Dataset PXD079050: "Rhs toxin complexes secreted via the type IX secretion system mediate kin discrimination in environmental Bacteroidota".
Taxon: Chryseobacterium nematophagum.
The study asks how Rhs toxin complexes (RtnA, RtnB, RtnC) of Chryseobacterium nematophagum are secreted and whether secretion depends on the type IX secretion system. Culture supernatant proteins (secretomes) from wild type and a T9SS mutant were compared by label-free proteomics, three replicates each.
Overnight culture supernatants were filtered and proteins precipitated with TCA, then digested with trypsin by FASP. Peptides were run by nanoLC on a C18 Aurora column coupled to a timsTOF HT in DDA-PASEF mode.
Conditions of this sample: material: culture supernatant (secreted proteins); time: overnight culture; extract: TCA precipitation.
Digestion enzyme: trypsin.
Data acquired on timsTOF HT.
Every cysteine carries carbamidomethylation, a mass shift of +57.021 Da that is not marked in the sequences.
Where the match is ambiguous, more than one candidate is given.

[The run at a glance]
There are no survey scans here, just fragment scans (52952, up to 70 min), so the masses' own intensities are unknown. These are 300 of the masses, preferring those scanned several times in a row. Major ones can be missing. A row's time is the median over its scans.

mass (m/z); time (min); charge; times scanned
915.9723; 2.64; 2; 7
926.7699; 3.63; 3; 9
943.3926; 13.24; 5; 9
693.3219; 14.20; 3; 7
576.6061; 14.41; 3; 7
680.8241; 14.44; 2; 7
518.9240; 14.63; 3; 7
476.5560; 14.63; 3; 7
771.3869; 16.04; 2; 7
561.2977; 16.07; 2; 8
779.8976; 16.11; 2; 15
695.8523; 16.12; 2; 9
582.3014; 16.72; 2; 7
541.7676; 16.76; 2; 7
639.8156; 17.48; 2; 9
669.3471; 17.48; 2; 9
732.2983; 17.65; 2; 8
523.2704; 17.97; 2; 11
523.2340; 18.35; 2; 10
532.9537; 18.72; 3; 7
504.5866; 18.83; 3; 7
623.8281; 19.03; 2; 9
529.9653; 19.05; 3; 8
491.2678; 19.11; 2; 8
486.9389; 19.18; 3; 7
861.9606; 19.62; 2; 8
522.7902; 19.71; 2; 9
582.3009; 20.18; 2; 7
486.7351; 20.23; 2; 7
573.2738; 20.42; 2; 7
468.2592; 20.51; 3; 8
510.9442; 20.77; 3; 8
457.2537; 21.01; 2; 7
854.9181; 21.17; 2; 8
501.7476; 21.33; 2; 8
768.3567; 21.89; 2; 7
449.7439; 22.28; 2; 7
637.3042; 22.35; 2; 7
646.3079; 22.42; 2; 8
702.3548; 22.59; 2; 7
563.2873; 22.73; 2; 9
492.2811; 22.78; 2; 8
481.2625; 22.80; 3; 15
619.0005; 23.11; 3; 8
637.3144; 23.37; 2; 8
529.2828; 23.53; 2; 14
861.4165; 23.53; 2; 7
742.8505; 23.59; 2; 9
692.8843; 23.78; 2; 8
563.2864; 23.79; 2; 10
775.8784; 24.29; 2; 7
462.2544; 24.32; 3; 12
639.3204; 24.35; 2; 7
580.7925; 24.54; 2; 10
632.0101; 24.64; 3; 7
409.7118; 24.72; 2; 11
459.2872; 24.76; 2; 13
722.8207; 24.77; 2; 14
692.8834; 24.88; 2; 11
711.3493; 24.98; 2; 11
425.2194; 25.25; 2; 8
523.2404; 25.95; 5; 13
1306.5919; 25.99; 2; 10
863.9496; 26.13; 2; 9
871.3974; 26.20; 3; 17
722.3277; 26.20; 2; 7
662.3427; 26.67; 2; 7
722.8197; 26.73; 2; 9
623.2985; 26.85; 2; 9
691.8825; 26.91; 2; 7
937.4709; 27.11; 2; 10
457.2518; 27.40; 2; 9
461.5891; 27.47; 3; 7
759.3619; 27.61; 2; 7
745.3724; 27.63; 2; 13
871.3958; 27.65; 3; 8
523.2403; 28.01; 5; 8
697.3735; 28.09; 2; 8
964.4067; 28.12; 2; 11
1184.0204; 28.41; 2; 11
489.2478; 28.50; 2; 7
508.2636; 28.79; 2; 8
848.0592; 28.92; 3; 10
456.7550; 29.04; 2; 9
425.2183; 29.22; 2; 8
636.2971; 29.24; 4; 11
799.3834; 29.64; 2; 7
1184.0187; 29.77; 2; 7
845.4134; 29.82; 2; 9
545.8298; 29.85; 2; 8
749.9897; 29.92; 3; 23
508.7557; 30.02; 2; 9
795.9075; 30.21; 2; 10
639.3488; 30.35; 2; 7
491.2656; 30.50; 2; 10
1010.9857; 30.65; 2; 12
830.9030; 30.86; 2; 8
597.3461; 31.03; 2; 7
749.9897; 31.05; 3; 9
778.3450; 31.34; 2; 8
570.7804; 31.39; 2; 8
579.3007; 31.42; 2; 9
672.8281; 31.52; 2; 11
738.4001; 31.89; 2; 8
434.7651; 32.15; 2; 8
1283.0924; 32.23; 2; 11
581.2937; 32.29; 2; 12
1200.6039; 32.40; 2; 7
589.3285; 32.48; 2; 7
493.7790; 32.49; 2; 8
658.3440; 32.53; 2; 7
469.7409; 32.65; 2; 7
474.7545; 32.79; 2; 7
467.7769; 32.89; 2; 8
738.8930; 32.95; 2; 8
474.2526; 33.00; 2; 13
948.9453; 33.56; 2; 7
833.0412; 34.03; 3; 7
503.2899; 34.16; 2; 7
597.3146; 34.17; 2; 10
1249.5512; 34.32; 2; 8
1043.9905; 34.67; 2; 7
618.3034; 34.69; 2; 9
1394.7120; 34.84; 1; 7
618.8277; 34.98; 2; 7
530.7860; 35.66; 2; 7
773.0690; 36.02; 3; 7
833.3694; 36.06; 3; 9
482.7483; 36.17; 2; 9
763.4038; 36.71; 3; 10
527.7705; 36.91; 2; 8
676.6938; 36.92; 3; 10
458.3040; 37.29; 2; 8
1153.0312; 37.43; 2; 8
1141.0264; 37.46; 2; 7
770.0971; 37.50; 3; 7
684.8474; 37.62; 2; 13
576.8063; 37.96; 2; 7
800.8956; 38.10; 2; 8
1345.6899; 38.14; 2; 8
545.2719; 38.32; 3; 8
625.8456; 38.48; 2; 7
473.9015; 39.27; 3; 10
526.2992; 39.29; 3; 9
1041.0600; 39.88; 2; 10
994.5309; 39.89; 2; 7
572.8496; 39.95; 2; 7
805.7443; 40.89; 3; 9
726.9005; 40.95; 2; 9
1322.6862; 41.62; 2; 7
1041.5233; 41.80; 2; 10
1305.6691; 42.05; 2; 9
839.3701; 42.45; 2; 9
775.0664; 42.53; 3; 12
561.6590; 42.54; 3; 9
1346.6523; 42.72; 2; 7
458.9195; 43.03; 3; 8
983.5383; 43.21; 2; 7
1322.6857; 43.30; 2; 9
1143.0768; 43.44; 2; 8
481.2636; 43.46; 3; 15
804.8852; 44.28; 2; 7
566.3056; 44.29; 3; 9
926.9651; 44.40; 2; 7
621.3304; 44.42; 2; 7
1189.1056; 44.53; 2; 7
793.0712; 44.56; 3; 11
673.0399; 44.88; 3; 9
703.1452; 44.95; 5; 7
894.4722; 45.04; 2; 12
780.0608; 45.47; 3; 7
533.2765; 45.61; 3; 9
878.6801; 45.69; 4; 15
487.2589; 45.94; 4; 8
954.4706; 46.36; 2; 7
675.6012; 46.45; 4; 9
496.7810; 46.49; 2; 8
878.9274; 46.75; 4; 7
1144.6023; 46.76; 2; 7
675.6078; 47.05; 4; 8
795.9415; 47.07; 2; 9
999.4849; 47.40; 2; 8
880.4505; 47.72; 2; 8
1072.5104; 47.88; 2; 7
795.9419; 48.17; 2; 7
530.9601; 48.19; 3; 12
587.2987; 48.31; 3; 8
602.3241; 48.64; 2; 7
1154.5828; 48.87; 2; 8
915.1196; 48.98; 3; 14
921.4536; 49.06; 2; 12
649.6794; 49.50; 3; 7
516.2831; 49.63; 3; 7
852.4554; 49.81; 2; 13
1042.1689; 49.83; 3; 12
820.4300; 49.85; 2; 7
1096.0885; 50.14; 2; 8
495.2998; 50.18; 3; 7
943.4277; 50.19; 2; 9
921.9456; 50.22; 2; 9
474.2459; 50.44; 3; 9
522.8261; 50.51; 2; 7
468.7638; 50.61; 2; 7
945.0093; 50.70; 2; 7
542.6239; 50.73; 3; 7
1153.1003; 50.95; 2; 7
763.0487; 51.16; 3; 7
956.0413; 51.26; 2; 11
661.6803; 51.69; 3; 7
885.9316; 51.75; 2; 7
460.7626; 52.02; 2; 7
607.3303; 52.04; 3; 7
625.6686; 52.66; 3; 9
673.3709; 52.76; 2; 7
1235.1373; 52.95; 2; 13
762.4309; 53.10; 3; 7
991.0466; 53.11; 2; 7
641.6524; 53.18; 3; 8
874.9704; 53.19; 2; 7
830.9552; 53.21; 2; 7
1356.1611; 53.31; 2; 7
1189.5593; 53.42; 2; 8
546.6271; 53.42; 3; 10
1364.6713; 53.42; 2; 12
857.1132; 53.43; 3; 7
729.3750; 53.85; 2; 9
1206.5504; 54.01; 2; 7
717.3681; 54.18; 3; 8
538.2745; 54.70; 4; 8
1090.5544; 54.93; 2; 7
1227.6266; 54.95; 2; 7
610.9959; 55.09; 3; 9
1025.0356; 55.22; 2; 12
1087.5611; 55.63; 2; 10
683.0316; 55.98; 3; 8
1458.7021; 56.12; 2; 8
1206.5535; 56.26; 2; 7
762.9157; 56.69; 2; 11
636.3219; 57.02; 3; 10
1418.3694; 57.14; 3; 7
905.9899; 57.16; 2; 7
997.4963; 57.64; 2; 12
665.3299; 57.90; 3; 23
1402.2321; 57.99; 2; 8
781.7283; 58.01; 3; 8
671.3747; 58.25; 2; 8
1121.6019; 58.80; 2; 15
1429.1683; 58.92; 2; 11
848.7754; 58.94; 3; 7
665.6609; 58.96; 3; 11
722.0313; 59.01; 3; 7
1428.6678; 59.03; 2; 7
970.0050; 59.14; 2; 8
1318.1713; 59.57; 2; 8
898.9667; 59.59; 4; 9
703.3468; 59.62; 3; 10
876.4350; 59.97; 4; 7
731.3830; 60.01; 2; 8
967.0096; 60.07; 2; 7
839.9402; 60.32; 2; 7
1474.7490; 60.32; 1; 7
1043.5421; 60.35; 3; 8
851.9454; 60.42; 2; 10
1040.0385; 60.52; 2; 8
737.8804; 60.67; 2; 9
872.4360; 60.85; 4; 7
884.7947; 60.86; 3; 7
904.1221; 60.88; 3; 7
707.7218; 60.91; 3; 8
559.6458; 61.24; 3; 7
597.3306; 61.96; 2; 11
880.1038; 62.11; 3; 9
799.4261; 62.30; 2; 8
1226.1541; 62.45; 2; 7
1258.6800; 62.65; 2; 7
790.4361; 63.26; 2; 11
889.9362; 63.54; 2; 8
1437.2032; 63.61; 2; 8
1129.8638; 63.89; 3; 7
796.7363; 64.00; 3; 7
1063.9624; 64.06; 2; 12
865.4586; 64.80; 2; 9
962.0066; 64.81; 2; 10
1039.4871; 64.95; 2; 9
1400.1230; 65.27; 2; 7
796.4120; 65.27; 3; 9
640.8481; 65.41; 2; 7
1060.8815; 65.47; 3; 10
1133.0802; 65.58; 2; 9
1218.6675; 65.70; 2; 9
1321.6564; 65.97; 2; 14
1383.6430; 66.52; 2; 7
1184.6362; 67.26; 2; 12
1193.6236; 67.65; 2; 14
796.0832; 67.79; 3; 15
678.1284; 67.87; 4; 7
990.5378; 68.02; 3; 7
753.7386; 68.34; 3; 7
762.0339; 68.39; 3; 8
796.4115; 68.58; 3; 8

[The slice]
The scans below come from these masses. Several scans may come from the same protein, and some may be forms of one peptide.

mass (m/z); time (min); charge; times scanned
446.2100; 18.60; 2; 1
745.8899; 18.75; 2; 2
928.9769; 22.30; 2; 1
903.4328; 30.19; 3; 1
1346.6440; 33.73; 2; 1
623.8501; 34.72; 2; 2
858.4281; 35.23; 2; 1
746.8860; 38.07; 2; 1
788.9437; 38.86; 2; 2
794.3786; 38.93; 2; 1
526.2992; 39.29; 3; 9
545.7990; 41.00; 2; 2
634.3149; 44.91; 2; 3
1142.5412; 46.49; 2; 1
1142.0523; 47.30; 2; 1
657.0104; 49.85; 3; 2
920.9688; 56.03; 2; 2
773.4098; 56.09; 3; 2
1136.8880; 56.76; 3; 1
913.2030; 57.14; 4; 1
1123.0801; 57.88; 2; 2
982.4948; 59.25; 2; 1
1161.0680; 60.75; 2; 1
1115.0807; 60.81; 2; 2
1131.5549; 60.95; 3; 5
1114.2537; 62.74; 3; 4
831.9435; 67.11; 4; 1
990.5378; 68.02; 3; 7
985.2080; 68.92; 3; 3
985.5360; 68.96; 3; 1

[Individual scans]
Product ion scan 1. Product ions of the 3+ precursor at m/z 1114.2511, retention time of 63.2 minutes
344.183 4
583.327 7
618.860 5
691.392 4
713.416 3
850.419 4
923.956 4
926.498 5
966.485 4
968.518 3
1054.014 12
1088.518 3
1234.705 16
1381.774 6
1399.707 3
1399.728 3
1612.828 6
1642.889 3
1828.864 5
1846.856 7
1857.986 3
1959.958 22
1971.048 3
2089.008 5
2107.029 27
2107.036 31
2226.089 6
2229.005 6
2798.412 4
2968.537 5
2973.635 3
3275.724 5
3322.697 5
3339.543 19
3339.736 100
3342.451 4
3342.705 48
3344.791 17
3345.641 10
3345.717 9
Interpreted peaks: 691.392 (y13^2) | 713.416 (y7) | 850.419 (b16^2) | 923.956 (b17^2) | 1054.014 (b19^2) | 1234.705 (y12) | 1381.774 (y13) | 1399.707 (b26^2) | 1612.828 (b15) | 1828.864 (b17-18) | 1846.856 (b17) | 1857.986 (y17) | 1959.958 (b18) | 1971.048 (y18) | 2089.008 (b19-18) | 2107.029 (b19) | 2798.412 (b26) | 2968.537 (b28)
Possible identities:
- TGDTLSDEKNPIVLESM(ox)IFPDPVIGIAVEPK [probable]
Protein: Elongation factor G (fusA, A0A3M7LG00)

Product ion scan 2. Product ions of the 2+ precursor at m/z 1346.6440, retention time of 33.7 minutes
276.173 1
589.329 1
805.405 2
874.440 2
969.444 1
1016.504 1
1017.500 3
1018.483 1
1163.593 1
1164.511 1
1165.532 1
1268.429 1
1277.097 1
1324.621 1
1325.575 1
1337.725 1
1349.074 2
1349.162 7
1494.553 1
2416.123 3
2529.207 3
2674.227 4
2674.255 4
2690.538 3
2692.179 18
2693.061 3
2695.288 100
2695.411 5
Interpreted peaks: 589.329 (y5) | 805.405 (y7) | 1016.504 (y9) | 2416.123 (y22) | 2529.207 (y23)
Possible identities:
- YLPSPMDKDDIKGTDPNTDAEITR [uncertain]
Protein: Elongation factor G (fusA, A0A3M7LG00), if the peptide is right

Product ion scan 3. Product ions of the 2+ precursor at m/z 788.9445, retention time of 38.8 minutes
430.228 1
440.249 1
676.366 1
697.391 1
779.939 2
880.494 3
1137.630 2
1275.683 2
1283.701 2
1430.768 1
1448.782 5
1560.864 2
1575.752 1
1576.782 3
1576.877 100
Interpreted peaks: 440.249 (b4) | 676.366 (y12^2) | 697.391 (b6) | 779.939 (p-18^2) | 880.494 (y8) | 1137.630 (y10) | 1283.701 (b12) | 1430.768 (b13) | 1448.782 (y13) | 1576.877 (p)
Possible identities:
- KPDVKEPFSALAFK [probable]
Protein: Elongation factor G (fusA, A0A3M7LG00)

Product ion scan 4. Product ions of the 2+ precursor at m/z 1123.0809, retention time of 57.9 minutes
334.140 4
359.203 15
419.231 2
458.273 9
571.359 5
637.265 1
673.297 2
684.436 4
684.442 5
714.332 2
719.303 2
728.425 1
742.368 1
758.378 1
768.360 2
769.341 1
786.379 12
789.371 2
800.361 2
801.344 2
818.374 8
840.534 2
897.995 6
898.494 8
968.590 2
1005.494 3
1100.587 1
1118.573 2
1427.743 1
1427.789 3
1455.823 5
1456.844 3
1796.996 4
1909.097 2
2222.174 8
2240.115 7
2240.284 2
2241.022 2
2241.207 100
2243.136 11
Interpreted peaks: 719.303 (b7) | 800.361 (b8-18) | 801.344 (b8-17) | 818.374 (b8) | 1005.494 (y9) | 1118.573 (y10) | 1427.789 (y13)
Possible identities:
- EM(ox)LGSNAVPIVLPIGAEEDFK [uncertain]
Protein: Elongation factor G (fusA, A0A3M7LG00), if the peptide is right

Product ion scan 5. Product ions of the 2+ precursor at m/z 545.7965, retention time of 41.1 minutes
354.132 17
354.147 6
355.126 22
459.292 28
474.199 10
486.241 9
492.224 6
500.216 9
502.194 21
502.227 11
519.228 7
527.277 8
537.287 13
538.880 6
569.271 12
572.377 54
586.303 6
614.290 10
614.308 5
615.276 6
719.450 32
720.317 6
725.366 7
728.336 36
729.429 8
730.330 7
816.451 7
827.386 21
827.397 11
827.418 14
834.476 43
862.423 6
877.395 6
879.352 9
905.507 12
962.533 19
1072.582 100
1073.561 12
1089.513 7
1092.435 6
Interpreted peaks: 354.147 (b4-18) | 355.126 (b4-17) | 459.292 (y4) | 502.194 (b5-17) | 519.228 (b5) | 537.287 (p-17^2) | 572.377 (y5) | 614.290 (b6-18) | 615.276 (b6-17) | 719.450 (y6) | 728.336 (b7-18) | 816.451 (y7-18) | 827.397 (b8-18) | 834.476 (y7) | 905.507 (y8) | 962.533 (y9)
Possible identities:
- QGADFLNVVK [secure]
Protein: Elongation factor G (fusA, A0A3M7LG00)

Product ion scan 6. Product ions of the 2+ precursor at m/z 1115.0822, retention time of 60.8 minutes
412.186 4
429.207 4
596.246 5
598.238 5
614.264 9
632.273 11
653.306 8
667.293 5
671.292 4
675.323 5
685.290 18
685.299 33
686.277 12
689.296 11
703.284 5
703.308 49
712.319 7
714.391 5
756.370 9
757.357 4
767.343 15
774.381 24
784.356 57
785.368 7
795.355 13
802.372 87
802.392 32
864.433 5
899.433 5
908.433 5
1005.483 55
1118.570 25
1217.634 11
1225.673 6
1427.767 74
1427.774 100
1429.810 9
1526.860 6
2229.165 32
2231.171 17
Interpreted peaks: 614.264 (b6-18) | 632.273 (b6) | 667.293 (y5) | 685.299 (b7-18) | 686.277 (b7-17) | 703.308 (b7) | 714.391 (y13^2) | 774.381 (a8) | 784.356 (b8-18) | 795.355 (y7) | 802.372 (b8) | 899.433 (b9) | 908.433 (y8) | 1005.483 (y9) | 1118.570 (y10) | 1217.634 (y11) | 1427.774 (y13) | 1526.860 (y14)
Possible identities:
- EMLGSNAVPIVLPIGAEEDFK [secure]
Protein: Elongation factor G (fusA, A0A3M7LG00)

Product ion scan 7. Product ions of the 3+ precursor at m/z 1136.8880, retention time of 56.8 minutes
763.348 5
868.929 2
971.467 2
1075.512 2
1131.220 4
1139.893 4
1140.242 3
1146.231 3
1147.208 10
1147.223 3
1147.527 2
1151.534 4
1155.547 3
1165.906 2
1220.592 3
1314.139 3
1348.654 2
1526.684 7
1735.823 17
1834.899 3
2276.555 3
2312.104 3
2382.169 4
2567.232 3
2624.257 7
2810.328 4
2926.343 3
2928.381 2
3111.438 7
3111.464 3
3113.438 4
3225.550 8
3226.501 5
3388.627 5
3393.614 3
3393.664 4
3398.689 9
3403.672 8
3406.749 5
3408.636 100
Interpreted peaks: 763.348 (y12^2) | 1075.512 (y28^3) | 1131.220 (p-17^3) | 1735.823 (y14) | 1834.899 (y15) | 2382.169 (y20) | 2567.232 (y22) | 2624.257 (y23) | 2810.328 (y25) | 3111.438 (y27) | 3408.636 (p)
Possible identities:
- AIIWDDAGQGATFEVVPIPDDM(ox)KDEVLEYR [probable]
Protein: Elongation factor G (fusA, A0A3M7LG00)

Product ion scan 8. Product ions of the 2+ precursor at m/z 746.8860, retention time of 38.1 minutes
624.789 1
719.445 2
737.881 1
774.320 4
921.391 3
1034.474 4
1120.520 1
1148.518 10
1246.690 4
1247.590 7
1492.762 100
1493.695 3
Interpreted peaks: 719.445 (y6) | 737.881 (p-18^2) | 774.320 (b7) | 921.391 (b8) | 1034.474 (b9) | 1120.520 (a10) | 1148.518 (b10) | 1246.690 (y11) | 1247.590 (b11) | 1492.762 (p)
Possible identities:
- MDRQGADFLNVVK [secure]
Protein: Elongation factor G (fusA, A0A3M7LG00)

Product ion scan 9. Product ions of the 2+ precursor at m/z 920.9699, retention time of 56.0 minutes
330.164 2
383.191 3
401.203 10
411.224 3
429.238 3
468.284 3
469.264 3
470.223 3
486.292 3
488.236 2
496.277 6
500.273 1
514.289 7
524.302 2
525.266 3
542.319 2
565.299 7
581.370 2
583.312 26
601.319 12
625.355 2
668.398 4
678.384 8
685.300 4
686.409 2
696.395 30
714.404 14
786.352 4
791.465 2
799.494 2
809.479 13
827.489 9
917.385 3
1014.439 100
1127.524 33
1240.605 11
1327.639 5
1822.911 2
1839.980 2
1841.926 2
Interpreted peaks: 330.164 (int. TID) | 383.191 (b4-18) | 401.203 (b4) | 429.238 (int. IDLS) | 486.292 (a5) | 496.277 (b5-18) | 514.289 (b5) | 525.266 (y5) | 583.312 (b6-18) | 601.319 (b6) | 685.300 (y6) | 686.409 (a7) | 696.395 (b7-18) | 714.404 (b7) | 786.352 (y7) | 799.494 (a8) | 809.479 (b8-18) | 827.489 (b8) | 917.385 (y8) | 1014.439 (y9) | 1127.524 (y10) | 1240.605 (y11) | 1327.639 (y12)
Possible identities:
- ATIDLSIIPMTCGSSFK [secure]
Protein: Elongation factor G (fusA, A0A3M7LG00)

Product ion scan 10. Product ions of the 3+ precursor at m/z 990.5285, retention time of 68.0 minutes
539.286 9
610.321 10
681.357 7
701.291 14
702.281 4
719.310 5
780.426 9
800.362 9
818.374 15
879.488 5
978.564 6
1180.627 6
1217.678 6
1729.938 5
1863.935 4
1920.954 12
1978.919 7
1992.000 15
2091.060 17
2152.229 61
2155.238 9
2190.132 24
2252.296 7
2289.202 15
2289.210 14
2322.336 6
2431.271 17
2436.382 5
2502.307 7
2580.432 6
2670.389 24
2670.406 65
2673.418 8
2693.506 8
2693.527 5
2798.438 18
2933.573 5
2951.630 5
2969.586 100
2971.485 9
Interpreted peaks: 701.291 (b7-18) | 702.281 (b7-17) | 719.310 (b7) | 800.362 (b8-18) | 818.374 (b8) | 1729.938 (y16) | 2152.229 (y20) | 2322.336 (y22) | 2436.382 (y23) | 2580.432 (y25) | 2693.506 (y26) | 2969.586 (p)
Possible identities:
- EM(ox)LGSNAVPIVLPIGAEEDFKGVVDLIK [probable]
Protein: Elongation factor G (fusA, A0A3M7LG00)

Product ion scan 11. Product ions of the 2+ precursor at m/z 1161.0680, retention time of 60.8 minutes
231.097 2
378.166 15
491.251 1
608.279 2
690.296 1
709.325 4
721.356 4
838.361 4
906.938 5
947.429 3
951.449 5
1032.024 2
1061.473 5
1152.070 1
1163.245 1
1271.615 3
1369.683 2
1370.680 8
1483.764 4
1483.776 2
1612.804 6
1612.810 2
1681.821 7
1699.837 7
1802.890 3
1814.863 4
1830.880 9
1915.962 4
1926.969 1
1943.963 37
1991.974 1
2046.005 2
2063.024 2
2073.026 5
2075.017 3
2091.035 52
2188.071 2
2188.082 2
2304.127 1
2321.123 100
Against scan 1, this peptide measures about 1019.61 Da lighter. Recurring here: scan 1's b15. Moved by the same mass: scan 1's y17 to 838.361 (y7 here), y18 to 951.449 (y8 here).
Interpreted peaks: 231.097 (y2) | 378.166 (y3) | 491.251 (y4) | 690.296 (b7) | 709.325 (y6) | 838.361 (y7) | 906.938 (b17-18^2) | 947.429 (b9) | 951.449 (y8) | 1061.473 (b10) | 1271.615 (b12) | 1370.680 (b13) | 1483.764 (b14) | 1612.804 (b15) | 1681.821 (b16-18) | 1699.837 (b16) | 1802.890 (a17) | 1830.880 (b17) | 1915.962 (a18) | 1943.963 (b18) | 2063.024 (a19) | 2073.026 (b19-18) | 2091.035 (b19) | 2188.082 (b20) | 2321.123 (p)
Possible identities:
- TGDTLSDEKNPIVLESMIFPD [secure]
Protein: Elongation factor G (fusA, A0A3M7LG00)

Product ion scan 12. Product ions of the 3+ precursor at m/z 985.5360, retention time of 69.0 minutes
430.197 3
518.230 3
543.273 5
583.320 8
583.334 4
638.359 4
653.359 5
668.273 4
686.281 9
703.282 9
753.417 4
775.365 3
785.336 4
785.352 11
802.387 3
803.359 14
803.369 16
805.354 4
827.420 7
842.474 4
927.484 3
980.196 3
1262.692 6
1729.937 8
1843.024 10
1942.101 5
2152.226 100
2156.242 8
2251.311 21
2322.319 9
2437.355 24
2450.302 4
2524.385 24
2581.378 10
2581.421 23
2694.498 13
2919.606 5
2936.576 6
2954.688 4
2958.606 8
Compared with scan 10, the neutral mass is about 14.98 Da lighter. The peaks in common include scan 10's y16, y20 and y22.
Interpreted peaks: 518.230 (b5) | 686.281 (b7-18) | 775.365 (a8) | 785.352 (b8-18) | 803.359 (b8) | 1262.692 (y11) | 1729.937 (y16) | 1843.024 (y17) | 1942.101 (y18) | 2152.226 (y20) | 2251.311 (y21) | 2322.319 (y22) | 2437.355 (y23) | 2524.385 (y24) | 2581.421 (y25) | 2694.498 (y26)
Possible identities:
- EMLGSN(deam)AVPIVLPIGAEEDFKGVVDLIK [probable]
Protein: Elongation factor G (fusA, A0A3M7LG00)

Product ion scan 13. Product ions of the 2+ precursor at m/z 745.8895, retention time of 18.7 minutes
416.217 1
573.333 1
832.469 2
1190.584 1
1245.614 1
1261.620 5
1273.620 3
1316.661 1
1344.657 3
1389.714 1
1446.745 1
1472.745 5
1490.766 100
Interpreted peaks: 416.217 (b4) | 573.333 (y6) | 832.469 (y8) | 1190.584 (y11) | 1261.620 (y12) | 1273.620 (b12) | 1316.661 (a13) | 1344.657 (b13) | 1389.714 (y13) | 1490.766 (p)
Possible identities:
- TKADQDKMGNALAK [probable]
Protein: Elongation factor G (fusA, A0A3M7LG00)

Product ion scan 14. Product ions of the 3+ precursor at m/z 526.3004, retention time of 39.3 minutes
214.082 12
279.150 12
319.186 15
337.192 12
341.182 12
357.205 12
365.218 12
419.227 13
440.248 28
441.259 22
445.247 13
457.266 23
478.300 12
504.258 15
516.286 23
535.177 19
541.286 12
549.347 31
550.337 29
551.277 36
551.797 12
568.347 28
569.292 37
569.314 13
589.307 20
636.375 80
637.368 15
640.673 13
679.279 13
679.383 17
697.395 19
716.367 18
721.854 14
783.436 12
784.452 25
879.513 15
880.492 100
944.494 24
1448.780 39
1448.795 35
The same neutral mass as scan 3, in a different charge state. Recurring here: scan 3's b4, b6, y8 and y13.
Interpreted peaks: 341.182 (b3) | 365.218 (y3) | 419.227 (int. FSAL) | 440.248 (b4) | 478.300 (y4) | 516.286 (int. PFSAL) | 541.286 (b10-18^2) | 549.347 (y5) | 550.337 (b5-18) | 568.347 (b5) | 569.292 (int. PDVKE) | 569.314 (y10^2) | 636.375 (y6) | 679.383 (b6-18) | 697.395 (b6) | 716.367 (y13-17^2) | 783.436 (y7) | 880.492 (y8) | 1448.780 (y13)
Possible identities:
- KPDVKEPFSALAFK [secure]
Protein: Elongation factor G (fusA, A0A3M7LG00)

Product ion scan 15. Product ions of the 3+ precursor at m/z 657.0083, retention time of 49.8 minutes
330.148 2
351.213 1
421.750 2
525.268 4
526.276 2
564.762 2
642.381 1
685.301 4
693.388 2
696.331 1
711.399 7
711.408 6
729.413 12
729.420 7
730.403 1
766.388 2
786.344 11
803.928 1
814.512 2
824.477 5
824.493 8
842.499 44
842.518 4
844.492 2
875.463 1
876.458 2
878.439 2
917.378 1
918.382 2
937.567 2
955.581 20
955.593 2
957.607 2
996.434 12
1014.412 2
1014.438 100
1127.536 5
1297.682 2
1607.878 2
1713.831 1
Relative to scan 9, this peptide measures about 128.08 Da heavier. The peaks in common include that scan's y5, y6, y7, y8 and y9. Shifted by that mass: scan 9's b5 to 642.381 (b6 here), b6 to 729.413 (b7 here), b7 to 842.499 (b8 here), b8 to 955.581 (b9 here).
Interpreted peaks: 330.148 (int. PMT) | 421.750 (b8^2) | 525.268 (y5) | 526.276 (y5 M+1) | 642.381 (b6) | 685.301 (y6) | 711.399 (b7-18) | 729.413 (b7) | 786.344 (y7) | 824.493 (b8-18) | 842.499 (b8) | 917.378 (y8) | 937.567 (b9-18) | 955.581 (b9) | 996.434 (y9-18) | 1014.438 (y9)
Possible identities:
- KATIDLSIIPMTCGSSFK [probable]
Protein: Elongation factor G (fusA, A0A3M7LG00)

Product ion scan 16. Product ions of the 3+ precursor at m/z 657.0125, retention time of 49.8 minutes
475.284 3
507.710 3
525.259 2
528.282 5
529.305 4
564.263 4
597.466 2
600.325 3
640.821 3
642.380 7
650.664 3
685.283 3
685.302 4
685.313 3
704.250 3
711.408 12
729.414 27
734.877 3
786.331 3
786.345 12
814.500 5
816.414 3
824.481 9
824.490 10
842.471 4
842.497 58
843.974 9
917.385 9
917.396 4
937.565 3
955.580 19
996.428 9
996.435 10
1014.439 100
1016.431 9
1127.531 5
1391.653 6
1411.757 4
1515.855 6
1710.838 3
Same precursor as scan 15 and at about the same time. Shared peaks include scan 15's b6, b7, b8, b9, y6, y7, y8 and y9.
Interpreted peaks: 564.263 (y10^2) | 642.380 (b6) | 685.302 (y6) | 711.408 (b7-18) | 729.414 (b7) | 786.345 (y7) | 814.500 (a8) | 824.490 (b8-18) | 842.497 (b8) | 917.385 (y8) | 937.565 (b9-18) | 955.580 (b9) | 996.428 (y9-18) | 1014.439 (y9) | 1127.531 (y10)
Possible identities:
- KATIDLSIIPMTCGSSFK [secure]
Protein: Elongation factor G (fusA, A0A3M7LG00)

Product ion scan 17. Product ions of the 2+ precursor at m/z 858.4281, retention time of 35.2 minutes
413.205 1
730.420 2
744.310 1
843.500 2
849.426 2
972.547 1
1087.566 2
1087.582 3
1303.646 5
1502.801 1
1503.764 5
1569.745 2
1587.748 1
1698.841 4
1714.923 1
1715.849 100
Interpreted peaks: 413.205 (b4) | 730.420 (y6) | 744.310 (b7) | 843.500 (y7) | 849.426 (p-18^2) | 972.547 (y8) | 1087.582 (y9) | 1303.646 (y11) | 1503.764 (y13) | 1569.745 (b14) | 1715.849 (p)
Possible identities:
- PDSISEDEINEALRK [secure]
Protein: Elongation factor G (fusA, A0A3M7LG00)

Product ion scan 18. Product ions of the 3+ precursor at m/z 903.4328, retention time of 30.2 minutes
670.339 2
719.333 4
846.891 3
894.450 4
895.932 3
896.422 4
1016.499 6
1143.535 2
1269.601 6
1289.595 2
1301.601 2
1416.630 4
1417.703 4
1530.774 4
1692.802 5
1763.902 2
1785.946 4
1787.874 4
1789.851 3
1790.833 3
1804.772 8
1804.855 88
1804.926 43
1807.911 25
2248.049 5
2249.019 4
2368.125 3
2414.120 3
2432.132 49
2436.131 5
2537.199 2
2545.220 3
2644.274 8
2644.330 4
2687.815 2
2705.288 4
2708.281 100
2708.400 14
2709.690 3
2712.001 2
Interpreted peaks: 846.891 (b15^2) | 1016.499 (y9) | 1289.595 (y12) | 1417.703 (y13) | 1530.774 (y14) | 1692.802 (b15) | 1789.851 (b16) | 2248.049 (y20) | 2368.125 (y22-64) | 2414.120 (y22-18) | 2432.132 (y22) | 2545.220 (y23) | 2708.281 (p)
Possible identities:
- YLPSPM(ox)DKDDIKGTDPNTDAEITR [probable]
Protein: Elongation factor G (fusA, A0A3M7LG00)

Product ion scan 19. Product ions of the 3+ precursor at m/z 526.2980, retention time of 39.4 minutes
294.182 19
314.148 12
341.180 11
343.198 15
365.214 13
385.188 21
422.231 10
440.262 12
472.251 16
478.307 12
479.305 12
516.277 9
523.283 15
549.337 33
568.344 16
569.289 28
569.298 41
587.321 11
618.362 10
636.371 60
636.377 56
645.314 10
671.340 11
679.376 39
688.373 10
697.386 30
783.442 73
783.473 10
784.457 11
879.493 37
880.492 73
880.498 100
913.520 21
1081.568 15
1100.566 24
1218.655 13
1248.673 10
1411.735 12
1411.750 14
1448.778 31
Same neutral mass as scan 3, at another charge. The peaks in common include scan 3's b6, y8 and y13.
Interpreted peaks: 294.182 (y2) | 341.180 (b3) | 343.198 (int. DVK) | 365.214 (y3) | 478.307 (y4) | 516.277 (int. PFSAL) | 549.337 (y5) | 568.344 (b5) | 569.289 (int. PDVKE) | 587.321 (int. PFSALA) | 618.362 (y6-18) | 636.371 (y6) | 679.376 (b6-18) | 697.386 (b6) | 783.442 (y7) | 880.492 (y8) | 1081.568 (b10-18) | 1448.778 (y13)
Possible identities:
- KPDVKEPFSALAFK [secure]
Protein: Elongation factor G (fusA, A0A3M7LG00)

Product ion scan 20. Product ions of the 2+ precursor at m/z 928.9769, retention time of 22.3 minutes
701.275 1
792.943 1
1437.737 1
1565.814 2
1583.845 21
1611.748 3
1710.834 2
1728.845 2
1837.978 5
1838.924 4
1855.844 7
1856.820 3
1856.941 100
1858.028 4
Interpreted peaks: 701.275 (b7) | 1565.814 (y14-18) | 1583.845 (y14) | 1611.748 (b15) | 1710.834 (b16) | 1856.941 (p)
Possible identities:
- GTDPNTDAEITRKPDVK [probable]
Protein: Elongation factor G (fusA, A0A3M7LG00)

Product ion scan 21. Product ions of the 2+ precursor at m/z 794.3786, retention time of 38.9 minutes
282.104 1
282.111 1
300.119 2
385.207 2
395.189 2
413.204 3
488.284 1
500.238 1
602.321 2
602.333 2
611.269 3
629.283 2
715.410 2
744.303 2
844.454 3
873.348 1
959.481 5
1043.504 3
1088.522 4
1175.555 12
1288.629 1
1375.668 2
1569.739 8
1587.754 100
Compared with scan 17, the neutral mass is about 128.10 Da lighter. Shared peaks include scan 17's b4 and b7. Shifted by that mass: that scan's y6 to 602.321 (y5 here), y7 to 715.410 (y6 here), y8 to 844.454 (y7 here), y9 to 959.481 (y8 here), y11 to 1175.555 (y10 here).
Interpreted peaks: 282.111 (b3-18) | 300.119 (b3) | 385.207 (a4) | 395.189 (b4-18) | 413.204 (b4) | 488.284 (y4) | 500.238 (b5) | 602.321 (y5) | 611.269 (b6-18) | 629.283 (b6) | 715.410 (y6) | 744.303 (b7) | 844.454 (y7) | 873.348 (b8) | 959.481 (y8) | 1088.522 (y9) | 1175.555 (y10) | 1288.629 (y11) | 1375.668 (y12) | 1587.754 (p)
Possible identities:
- PDSISEDEINEALR [secure]
Protein: Elongation factor G (fusA, A0A3M7LG00)

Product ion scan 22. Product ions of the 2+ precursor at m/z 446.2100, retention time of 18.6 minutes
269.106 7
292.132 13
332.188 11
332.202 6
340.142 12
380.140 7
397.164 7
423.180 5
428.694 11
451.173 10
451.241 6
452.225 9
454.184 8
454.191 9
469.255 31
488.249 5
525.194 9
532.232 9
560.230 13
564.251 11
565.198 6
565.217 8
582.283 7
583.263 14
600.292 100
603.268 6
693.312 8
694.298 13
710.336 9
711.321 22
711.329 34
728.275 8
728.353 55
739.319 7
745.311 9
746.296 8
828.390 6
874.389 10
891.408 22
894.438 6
Interpreted peaks: 269.106 (int. MH) | 292.132 (b2) | 332.188 (y3) | 340.142 (int. MHA) | 397.164 (int. QMH) | 451.241 (y4-18) | 452.225 (y4-17) | 454.191 (int. MHAN) | 469.255 (y4) | 532.232 (a4) | 560.230 (b4) | 583.263 (y5-17) | 600.292 (y5) | 711.321 (y6-17) | 728.275 (b6-17) | 728.353 (y6) | 745.311 (b6)
Possible identities:
- YQMHANK [secure]
Protein: Elongation factor G (fusA, A0A3M7LG00)

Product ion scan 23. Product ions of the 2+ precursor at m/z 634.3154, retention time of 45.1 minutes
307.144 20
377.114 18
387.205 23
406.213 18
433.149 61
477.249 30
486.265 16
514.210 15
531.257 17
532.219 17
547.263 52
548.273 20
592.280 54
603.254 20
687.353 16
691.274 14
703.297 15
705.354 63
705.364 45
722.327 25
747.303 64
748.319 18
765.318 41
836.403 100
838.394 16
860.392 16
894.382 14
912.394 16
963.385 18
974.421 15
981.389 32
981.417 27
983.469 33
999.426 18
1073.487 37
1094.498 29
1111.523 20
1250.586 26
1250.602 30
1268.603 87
Interpreted peaks: 307.144 (y2) | 406.213 (y3) | 477.249 (y4) | 547.263 (y9-18^2) | 592.280 (y5) | 687.353 (y6-18) | 705.364 (y6) | 836.403 (y7) | 983.469 (y8) | 1094.498 (y9-17) | 1111.523 (y9)
Possible identities:
- GVQFMLDAVCK [secure]
Protein: Elongation factor G (fusA, A0A3M7LG00)

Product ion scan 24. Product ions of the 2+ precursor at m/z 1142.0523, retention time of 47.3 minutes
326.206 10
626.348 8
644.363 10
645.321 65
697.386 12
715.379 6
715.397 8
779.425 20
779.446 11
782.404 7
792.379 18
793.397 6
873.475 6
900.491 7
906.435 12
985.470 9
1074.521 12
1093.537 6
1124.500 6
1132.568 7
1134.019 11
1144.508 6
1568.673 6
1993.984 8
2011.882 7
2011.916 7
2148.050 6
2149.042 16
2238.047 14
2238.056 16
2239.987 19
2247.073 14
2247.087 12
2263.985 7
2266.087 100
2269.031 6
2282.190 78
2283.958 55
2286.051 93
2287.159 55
Interpreted peaks: 626.348 (b7-18) | 644.363 (b7) | 645.321 (y6) | 697.386 (b8-18) | 715.397 (b8) | 792.379 (y7) | 906.435 (y8) | 1074.521 (y9-18) | 1568.673 (y13) | 2011.916 (y18)
Possible identities:
- GITITSAATTCNWNFPTDQGK [probable]
Protein: Elongation factor G (fusA, A0A3M7LG00)

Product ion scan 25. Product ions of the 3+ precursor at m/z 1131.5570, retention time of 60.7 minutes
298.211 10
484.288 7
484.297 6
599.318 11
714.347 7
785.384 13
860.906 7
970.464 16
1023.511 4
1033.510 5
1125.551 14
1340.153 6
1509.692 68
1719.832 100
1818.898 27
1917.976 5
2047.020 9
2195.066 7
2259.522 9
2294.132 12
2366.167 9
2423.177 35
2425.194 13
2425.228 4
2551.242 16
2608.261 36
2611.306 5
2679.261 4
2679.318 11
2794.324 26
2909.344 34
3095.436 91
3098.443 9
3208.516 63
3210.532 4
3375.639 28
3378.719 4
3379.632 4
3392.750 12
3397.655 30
Against scan 7, the neutral mass is about 15.99 Da lighter. Moved by the same mass: that scan's y14 to 1719.832, y15 to 1818.898, y20 to 2366.167, y22 to 2551.242, y23 to 2608.261.
Interpreted peaks: 298.211 (b3) | 484.288 (b4) | 599.318 (b5) | 714.347 (b6) | 785.384 (b7) | 970.464 (b9) | 1125.551 (p-18^3) | 1340.153 (y24^2) | 1509.692 (y12) | 1719.832 (y14) | 1818.898 (y15) | 1917.976 (y16) | 2047.020 (y17) | 2366.167 (y20) | 2423.177 (y21) | 2551.242 (y22) | 2608.261 (y23) | 2679.318 (y24) | 2794.324 (y25) | 2909.344 (y26) | 3095.436 (y27) | 3208.516 (y28)
Possible identities:
- AIIWDDAGQGATFEVVPIPDDMKDEVLEYR [probable]
Protein: Elongation factor G (fusA, A0A3M7LG00)

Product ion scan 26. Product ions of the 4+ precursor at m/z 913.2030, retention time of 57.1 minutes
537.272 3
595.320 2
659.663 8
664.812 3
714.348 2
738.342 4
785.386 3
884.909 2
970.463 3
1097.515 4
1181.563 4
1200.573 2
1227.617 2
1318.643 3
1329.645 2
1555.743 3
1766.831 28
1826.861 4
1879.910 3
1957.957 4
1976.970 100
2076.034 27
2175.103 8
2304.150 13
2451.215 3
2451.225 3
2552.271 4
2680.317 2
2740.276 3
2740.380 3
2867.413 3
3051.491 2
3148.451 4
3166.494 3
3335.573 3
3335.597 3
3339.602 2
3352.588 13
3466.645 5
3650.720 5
Compared with scan 25, the neutral mass is about 257.13 Da heavier. Recurring here: that scan's b6, b7 and b9. Moved by the same mass: that scan's y12 to 1766.831 (y14 here), y14 to 1976.970 (y16 here), y15 to 2076.034 (y17 here), y16 to 2175.103 (y18 here), y17 to 2304.150 (y19 here).
Interpreted peaks: 595.320 (y4) | 659.663 (y16^3) | 714.348 (b6) | 785.386 (b7) | 970.463 (b9) | 1181.563 (b12-18) | 1766.831 (y14) | 1879.910 (y15) | 1976.970 (y16) | 2076.034 (y17) | 2175.103 (y18) | 2304.150 (y19) | 2451.215 (y20) | 2552.271 (y21) | 2680.317 (y23) | 3051.491 (y27) | 3166.494 (y28) | 3335.573 (y29-17) | 3352.588 (y29)
Possible identities:
- AIIWDDAGQGATFEVVPIPDDMKDEVLEYREK [probable]
Protein: Elongation factor G (fusA, A0A3M7LG00)

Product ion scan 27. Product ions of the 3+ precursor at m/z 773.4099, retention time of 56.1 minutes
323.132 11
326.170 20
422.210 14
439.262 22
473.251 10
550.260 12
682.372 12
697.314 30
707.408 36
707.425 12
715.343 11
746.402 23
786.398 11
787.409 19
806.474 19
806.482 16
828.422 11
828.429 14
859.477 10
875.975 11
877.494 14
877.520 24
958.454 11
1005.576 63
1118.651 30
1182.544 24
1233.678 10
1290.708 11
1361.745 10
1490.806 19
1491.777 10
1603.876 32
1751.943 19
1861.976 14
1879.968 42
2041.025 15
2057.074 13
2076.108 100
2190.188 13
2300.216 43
Interpreted peaks: 323.132 (b3-17) | 326.170 (int. PVE) | 422.210 (b4-17) | 439.262 (y8^2) | 550.260 (b5-18) | 707.408 (y6) | 715.343 (b6) | 806.474 (y7) | 828.422 (b7) | 875.975 (y17^2) | 877.520 (y8) | 1005.576 (y10) | 1118.651 (y11) | 1182.544 (b11-18) | 1233.678 (y12) | 1290.708 (y13) | 1361.745 (y14) | 1490.806 (y15) | 1603.876 (y16) | 1861.976 (y18-18) | 1879.968 (y18) | 2041.025 (b20-18) | 2076.108 (y20)
Possible identities:
- QNPVEFIEAGDIGAAVGFKDIK [secure]
Protein: Elongation factor G (fusA, A0A3M7LG00)

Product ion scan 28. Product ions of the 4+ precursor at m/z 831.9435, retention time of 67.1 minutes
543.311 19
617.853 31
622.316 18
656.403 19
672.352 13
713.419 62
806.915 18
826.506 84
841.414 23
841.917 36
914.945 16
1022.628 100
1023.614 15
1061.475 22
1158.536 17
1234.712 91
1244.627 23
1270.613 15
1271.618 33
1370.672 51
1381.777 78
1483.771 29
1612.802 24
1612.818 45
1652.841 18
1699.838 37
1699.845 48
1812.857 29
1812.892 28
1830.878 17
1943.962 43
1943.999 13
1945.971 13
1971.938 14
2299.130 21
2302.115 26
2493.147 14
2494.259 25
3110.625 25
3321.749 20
Relative to scan 1, this peptide measures about 15.99 Da lighter. Recurring here: scan 1's b15, y7, y12 and y13. Moved by the same mass: that scan's b17 to 1830.878, b18 to 1943.962.
Interpreted peaks: 543.311 (y5) | 617.853 (y12^2) | 656.403 (y6) | 713.419 (y7) | 806.915 (b15^2) | 826.506 (y8) | 841.414 (b16-18^2) | 841.917 (b16-17^2) | 1022.628 (y10) | 1061.475 (b10) | 1158.536 (b11) | 1234.712 (y12) | 1271.618 (b12) | 1370.672 (b13) | 1381.777 (y13) | 1483.771 (b14) | 1612.802 (b15) | 1699.838 (b16) | 1812.857 (b17-18) | 1830.878 (b17) | 1943.962 (b18)
Possible identities:
- TGDTLSDEKNPIVLESMIFPDPVIGIAVEPK [secure]
Protein: Elongation factor G (fusA, A0A3M7LG00)

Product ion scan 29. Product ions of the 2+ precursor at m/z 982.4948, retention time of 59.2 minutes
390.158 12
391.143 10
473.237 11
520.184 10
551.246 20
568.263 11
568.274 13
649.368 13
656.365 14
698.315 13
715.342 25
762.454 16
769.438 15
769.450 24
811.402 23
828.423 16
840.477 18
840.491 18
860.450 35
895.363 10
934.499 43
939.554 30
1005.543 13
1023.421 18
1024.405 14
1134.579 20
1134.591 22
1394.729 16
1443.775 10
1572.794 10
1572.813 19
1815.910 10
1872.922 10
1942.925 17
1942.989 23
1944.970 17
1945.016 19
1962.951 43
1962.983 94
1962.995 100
Interpreted peaks: 473.237 (int. PVEF) | 551.246 (b5-18) | 649.368 (y7) | 698.315 (b6-18) | 762.454 (y8) | 811.402 (b7-18) | 860.450 (y17^2) | 934.499 (y10) | 1005.543 (y11) | 1134.579 (y12) | 1394.729 (y14) | 1962.983 (p)
Possible identities:
- QN(deam)PVEFIEAGDIGAAVGFK as its M+1 isotope [uncertain]
- Q(deam)NPVEFIEAGDIGAAVGFK as its M+1 isotope [outside chance]
Protein: Elongation factor G (fusA, A0A3M7LG00)

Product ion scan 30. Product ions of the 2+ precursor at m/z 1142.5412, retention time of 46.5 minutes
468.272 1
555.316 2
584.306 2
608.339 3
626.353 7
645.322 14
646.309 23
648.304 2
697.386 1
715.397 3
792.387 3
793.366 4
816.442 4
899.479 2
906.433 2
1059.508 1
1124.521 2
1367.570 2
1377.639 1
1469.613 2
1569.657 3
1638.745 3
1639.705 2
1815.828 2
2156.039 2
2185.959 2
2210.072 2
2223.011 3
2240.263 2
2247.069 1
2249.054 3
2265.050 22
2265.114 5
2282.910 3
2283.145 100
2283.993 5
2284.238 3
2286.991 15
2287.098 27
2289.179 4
Interpreted peaks: 555.316 (b6-18) | 626.353 (b7-18) | 645.322 (y6) | 697.386 (b8-18) | 715.397 (b8) | 792.387 (y7) | 816.442 (b9) | 899.479 (b10-18) | 906.433 (y8) | 1059.508 (b11-18) | 1377.639 (b13) | 1638.745 (b15) | 1639.705 (y14)
Possible identities:
- GITITSAATTCNWNFPTDQGK as its M+1 isotope [favoured]
- GITITSAATTCNWNFPTDQ(deam)GK [outside chance]
Protein: Elongation factor G (fusA, A0A3M7LG00)

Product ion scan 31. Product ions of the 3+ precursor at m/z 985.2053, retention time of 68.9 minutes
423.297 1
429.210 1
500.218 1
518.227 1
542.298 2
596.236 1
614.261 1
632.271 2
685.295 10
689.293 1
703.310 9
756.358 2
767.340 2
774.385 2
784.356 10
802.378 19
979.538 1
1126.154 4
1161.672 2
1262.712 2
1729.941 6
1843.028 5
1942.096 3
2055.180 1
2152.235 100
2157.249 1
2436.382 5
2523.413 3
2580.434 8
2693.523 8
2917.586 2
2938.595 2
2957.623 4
Compared with scan 12, the neutral mass is about 0.99 Da lighter. Recurring here: scan 12's b5, y11, y16, y17, y18 and y20. Shifted by that mass: that scan's b8 to 802.378, y23 to 2436.382, y24 to 2523.413, y25 to 2580.434, y26 to 2693.523.
Interpreted peaks: 423.297 (int. PIVL) | 500.218 (b5-18) | 518.227 (b5) | 614.261 (b6-18) | 632.271 (b6) | 685.295 (b7-18) | 703.310 (b7) | 774.385 (a8) | 802.378 (b8) | 979.538 (p-17^3) | 1126.154 (y21^2) | 1161.672 (y22^2) | 1262.712 (y11) | 1729.941 (y16) | 1843.028 (y17) | 1942.096 (y18) | 2055.180 (y19) | 2152.235 (y20) | 2436.382 (y23) | 2523.413 (y24) | 2580.434 (y25) | 2693.523 (y26)
Possible identities:
- EMLGSNAVPIVLPIGAEEDFKGVVDLIK [probable]
Protein: Elongation factor G (fusA, A0A3M7LG00)

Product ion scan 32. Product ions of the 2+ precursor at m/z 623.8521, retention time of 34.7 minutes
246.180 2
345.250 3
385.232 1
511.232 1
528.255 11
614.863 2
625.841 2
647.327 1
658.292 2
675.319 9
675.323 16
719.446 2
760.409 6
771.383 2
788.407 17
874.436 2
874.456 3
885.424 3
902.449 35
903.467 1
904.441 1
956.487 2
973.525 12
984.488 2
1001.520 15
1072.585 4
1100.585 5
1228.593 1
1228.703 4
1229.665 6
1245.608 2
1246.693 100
Compared with scan 8, this peptide measures about 246.07 Da lighter. Shared peaks include scan 8's y6. Moved by the same mass: that scan's b7 to 528.255 (b5 here), b8 to 675.323 (b6 here), b9 to 788.407 (b7 here), b10 to 902.449 (b8 here), b11 to 1001.520 (b9 here).
Interpreted peaks: 246.180 (y2) | 345.250 (y3) | 528.255 (b5) | 647.327 (a6) | 658.292 (b6-17) | 675.323 (b6) | 719.446 (y6) | 760.409 (a7) | 771.383 (b7-17) | 788.407 (b7) | 874.456 (a8) | 885.424 (b8-17) | 902.449 (b8) | 973.525 (a9) | 984.488 (b9-17) | 1001.520 (b9) | 1072.585 (y10-18) | 1100.585 (b10) | 1246.693 (p)
Possible identities:
- RQGADFLNVVK [secure]
Protein: Elongation factor G (fusA, A0A3M7LG00)

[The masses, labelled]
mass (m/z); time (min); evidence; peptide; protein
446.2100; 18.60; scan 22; YQMHANK; fusA
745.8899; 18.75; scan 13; TKADQDKMGNALAK; fusA
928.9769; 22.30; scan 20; GTDPNTDAEITRKPDVK; fusA
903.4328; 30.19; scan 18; YLPSPM(ox)DKDDIKGTDPNTDAEITR; fusA
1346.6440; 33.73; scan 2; YLPSPMDKDDIKGTDPNTDAEITR (uncertain); fusA, if the peptide is right
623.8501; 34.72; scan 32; RQGADFLNVVK; fusA
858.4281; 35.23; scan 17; PDSISEDEINEALRK; fusA
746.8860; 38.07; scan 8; MDRQGADFLNVVK; fusA
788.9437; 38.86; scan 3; KPDVKEPFSALAFK; fusA
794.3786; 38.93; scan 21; PDSISEDEINEALR; fusA
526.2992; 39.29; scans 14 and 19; KPDVKEPFSALAFK; fusA
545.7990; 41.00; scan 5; QGADFLNVVK; fusA
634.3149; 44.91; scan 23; GVQFMLDAVCK; fusA
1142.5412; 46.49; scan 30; GITITSAATTCNWNFPTDQGK as its M+1 isotope (uncertain); fusA
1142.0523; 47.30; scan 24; GITITSAATTCNWNFPTDQGK; fusA
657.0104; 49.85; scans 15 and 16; KATIDLSIIPMTCGSSFK; fusA
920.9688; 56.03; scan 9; ATIDLSIIPMTCGSSFK; fusA
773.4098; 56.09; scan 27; QNPVEFIEAGDIGAAVGFKDIK; fusA
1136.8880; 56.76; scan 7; AIIWDDAGQGATFEVVPIPDDM(ox)KDEVLEYR; fusA
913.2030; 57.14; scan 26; AIIWDDAGQGATFEVVPIPDDMKDEVLEYREK; fusA
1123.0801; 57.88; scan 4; EM(ox)LGSNAVPIVLPIGAEEDFK (uncertain); fusA, if the peptide is right
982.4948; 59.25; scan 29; QN(deam)PVEFIEAGDIGAAVGFK as its M+1 isotope (uncertain); fusA
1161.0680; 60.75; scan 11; TGDTLSDEKNPIVLESMIFPD; fusA
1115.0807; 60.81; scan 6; EMLGSNAVPIVLPIGAEEDFK; fusA
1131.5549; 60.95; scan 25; AIIWDDAGQGATFEVVPIPDDMKDEVLEYR; fusA
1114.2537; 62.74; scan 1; TGDTLSDEKNPIVLESM(ox)IFPDPVIGIAVEPK; fusA
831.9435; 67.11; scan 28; TGDTLSDEKNPIVLESMIFPDPVIGIAVEPK; fusA
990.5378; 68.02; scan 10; EM(ox)LGSNAVPIVLPIGAEEDFKGVVDLIK; fusA
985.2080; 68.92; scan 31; EMLGSNAVPIVLPIGAEEDFKGVVDLIK; fusA
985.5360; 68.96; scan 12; EMLGSN(deam)AVPIVLPIGAEEDFKGVVDLIK; fusA

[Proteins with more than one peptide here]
- Scans 1, 3, 5, 6, 7, 8, 9, 10, 11, 12, 13, 14, 15, 16, 17, 18, 19, 20, 21, 22, 23, 24, 25, 26, 27, 28, 29, 30, 31 and 32: 22 peptides of Elongation factor G (fusA, A0A3M7LG00). These scans cover residues 58-78, 148-160, 164-191, 194-225, 245-276, 279-327 and 368-441 of its 705 residues. Scans 2 and 4 may belong here too.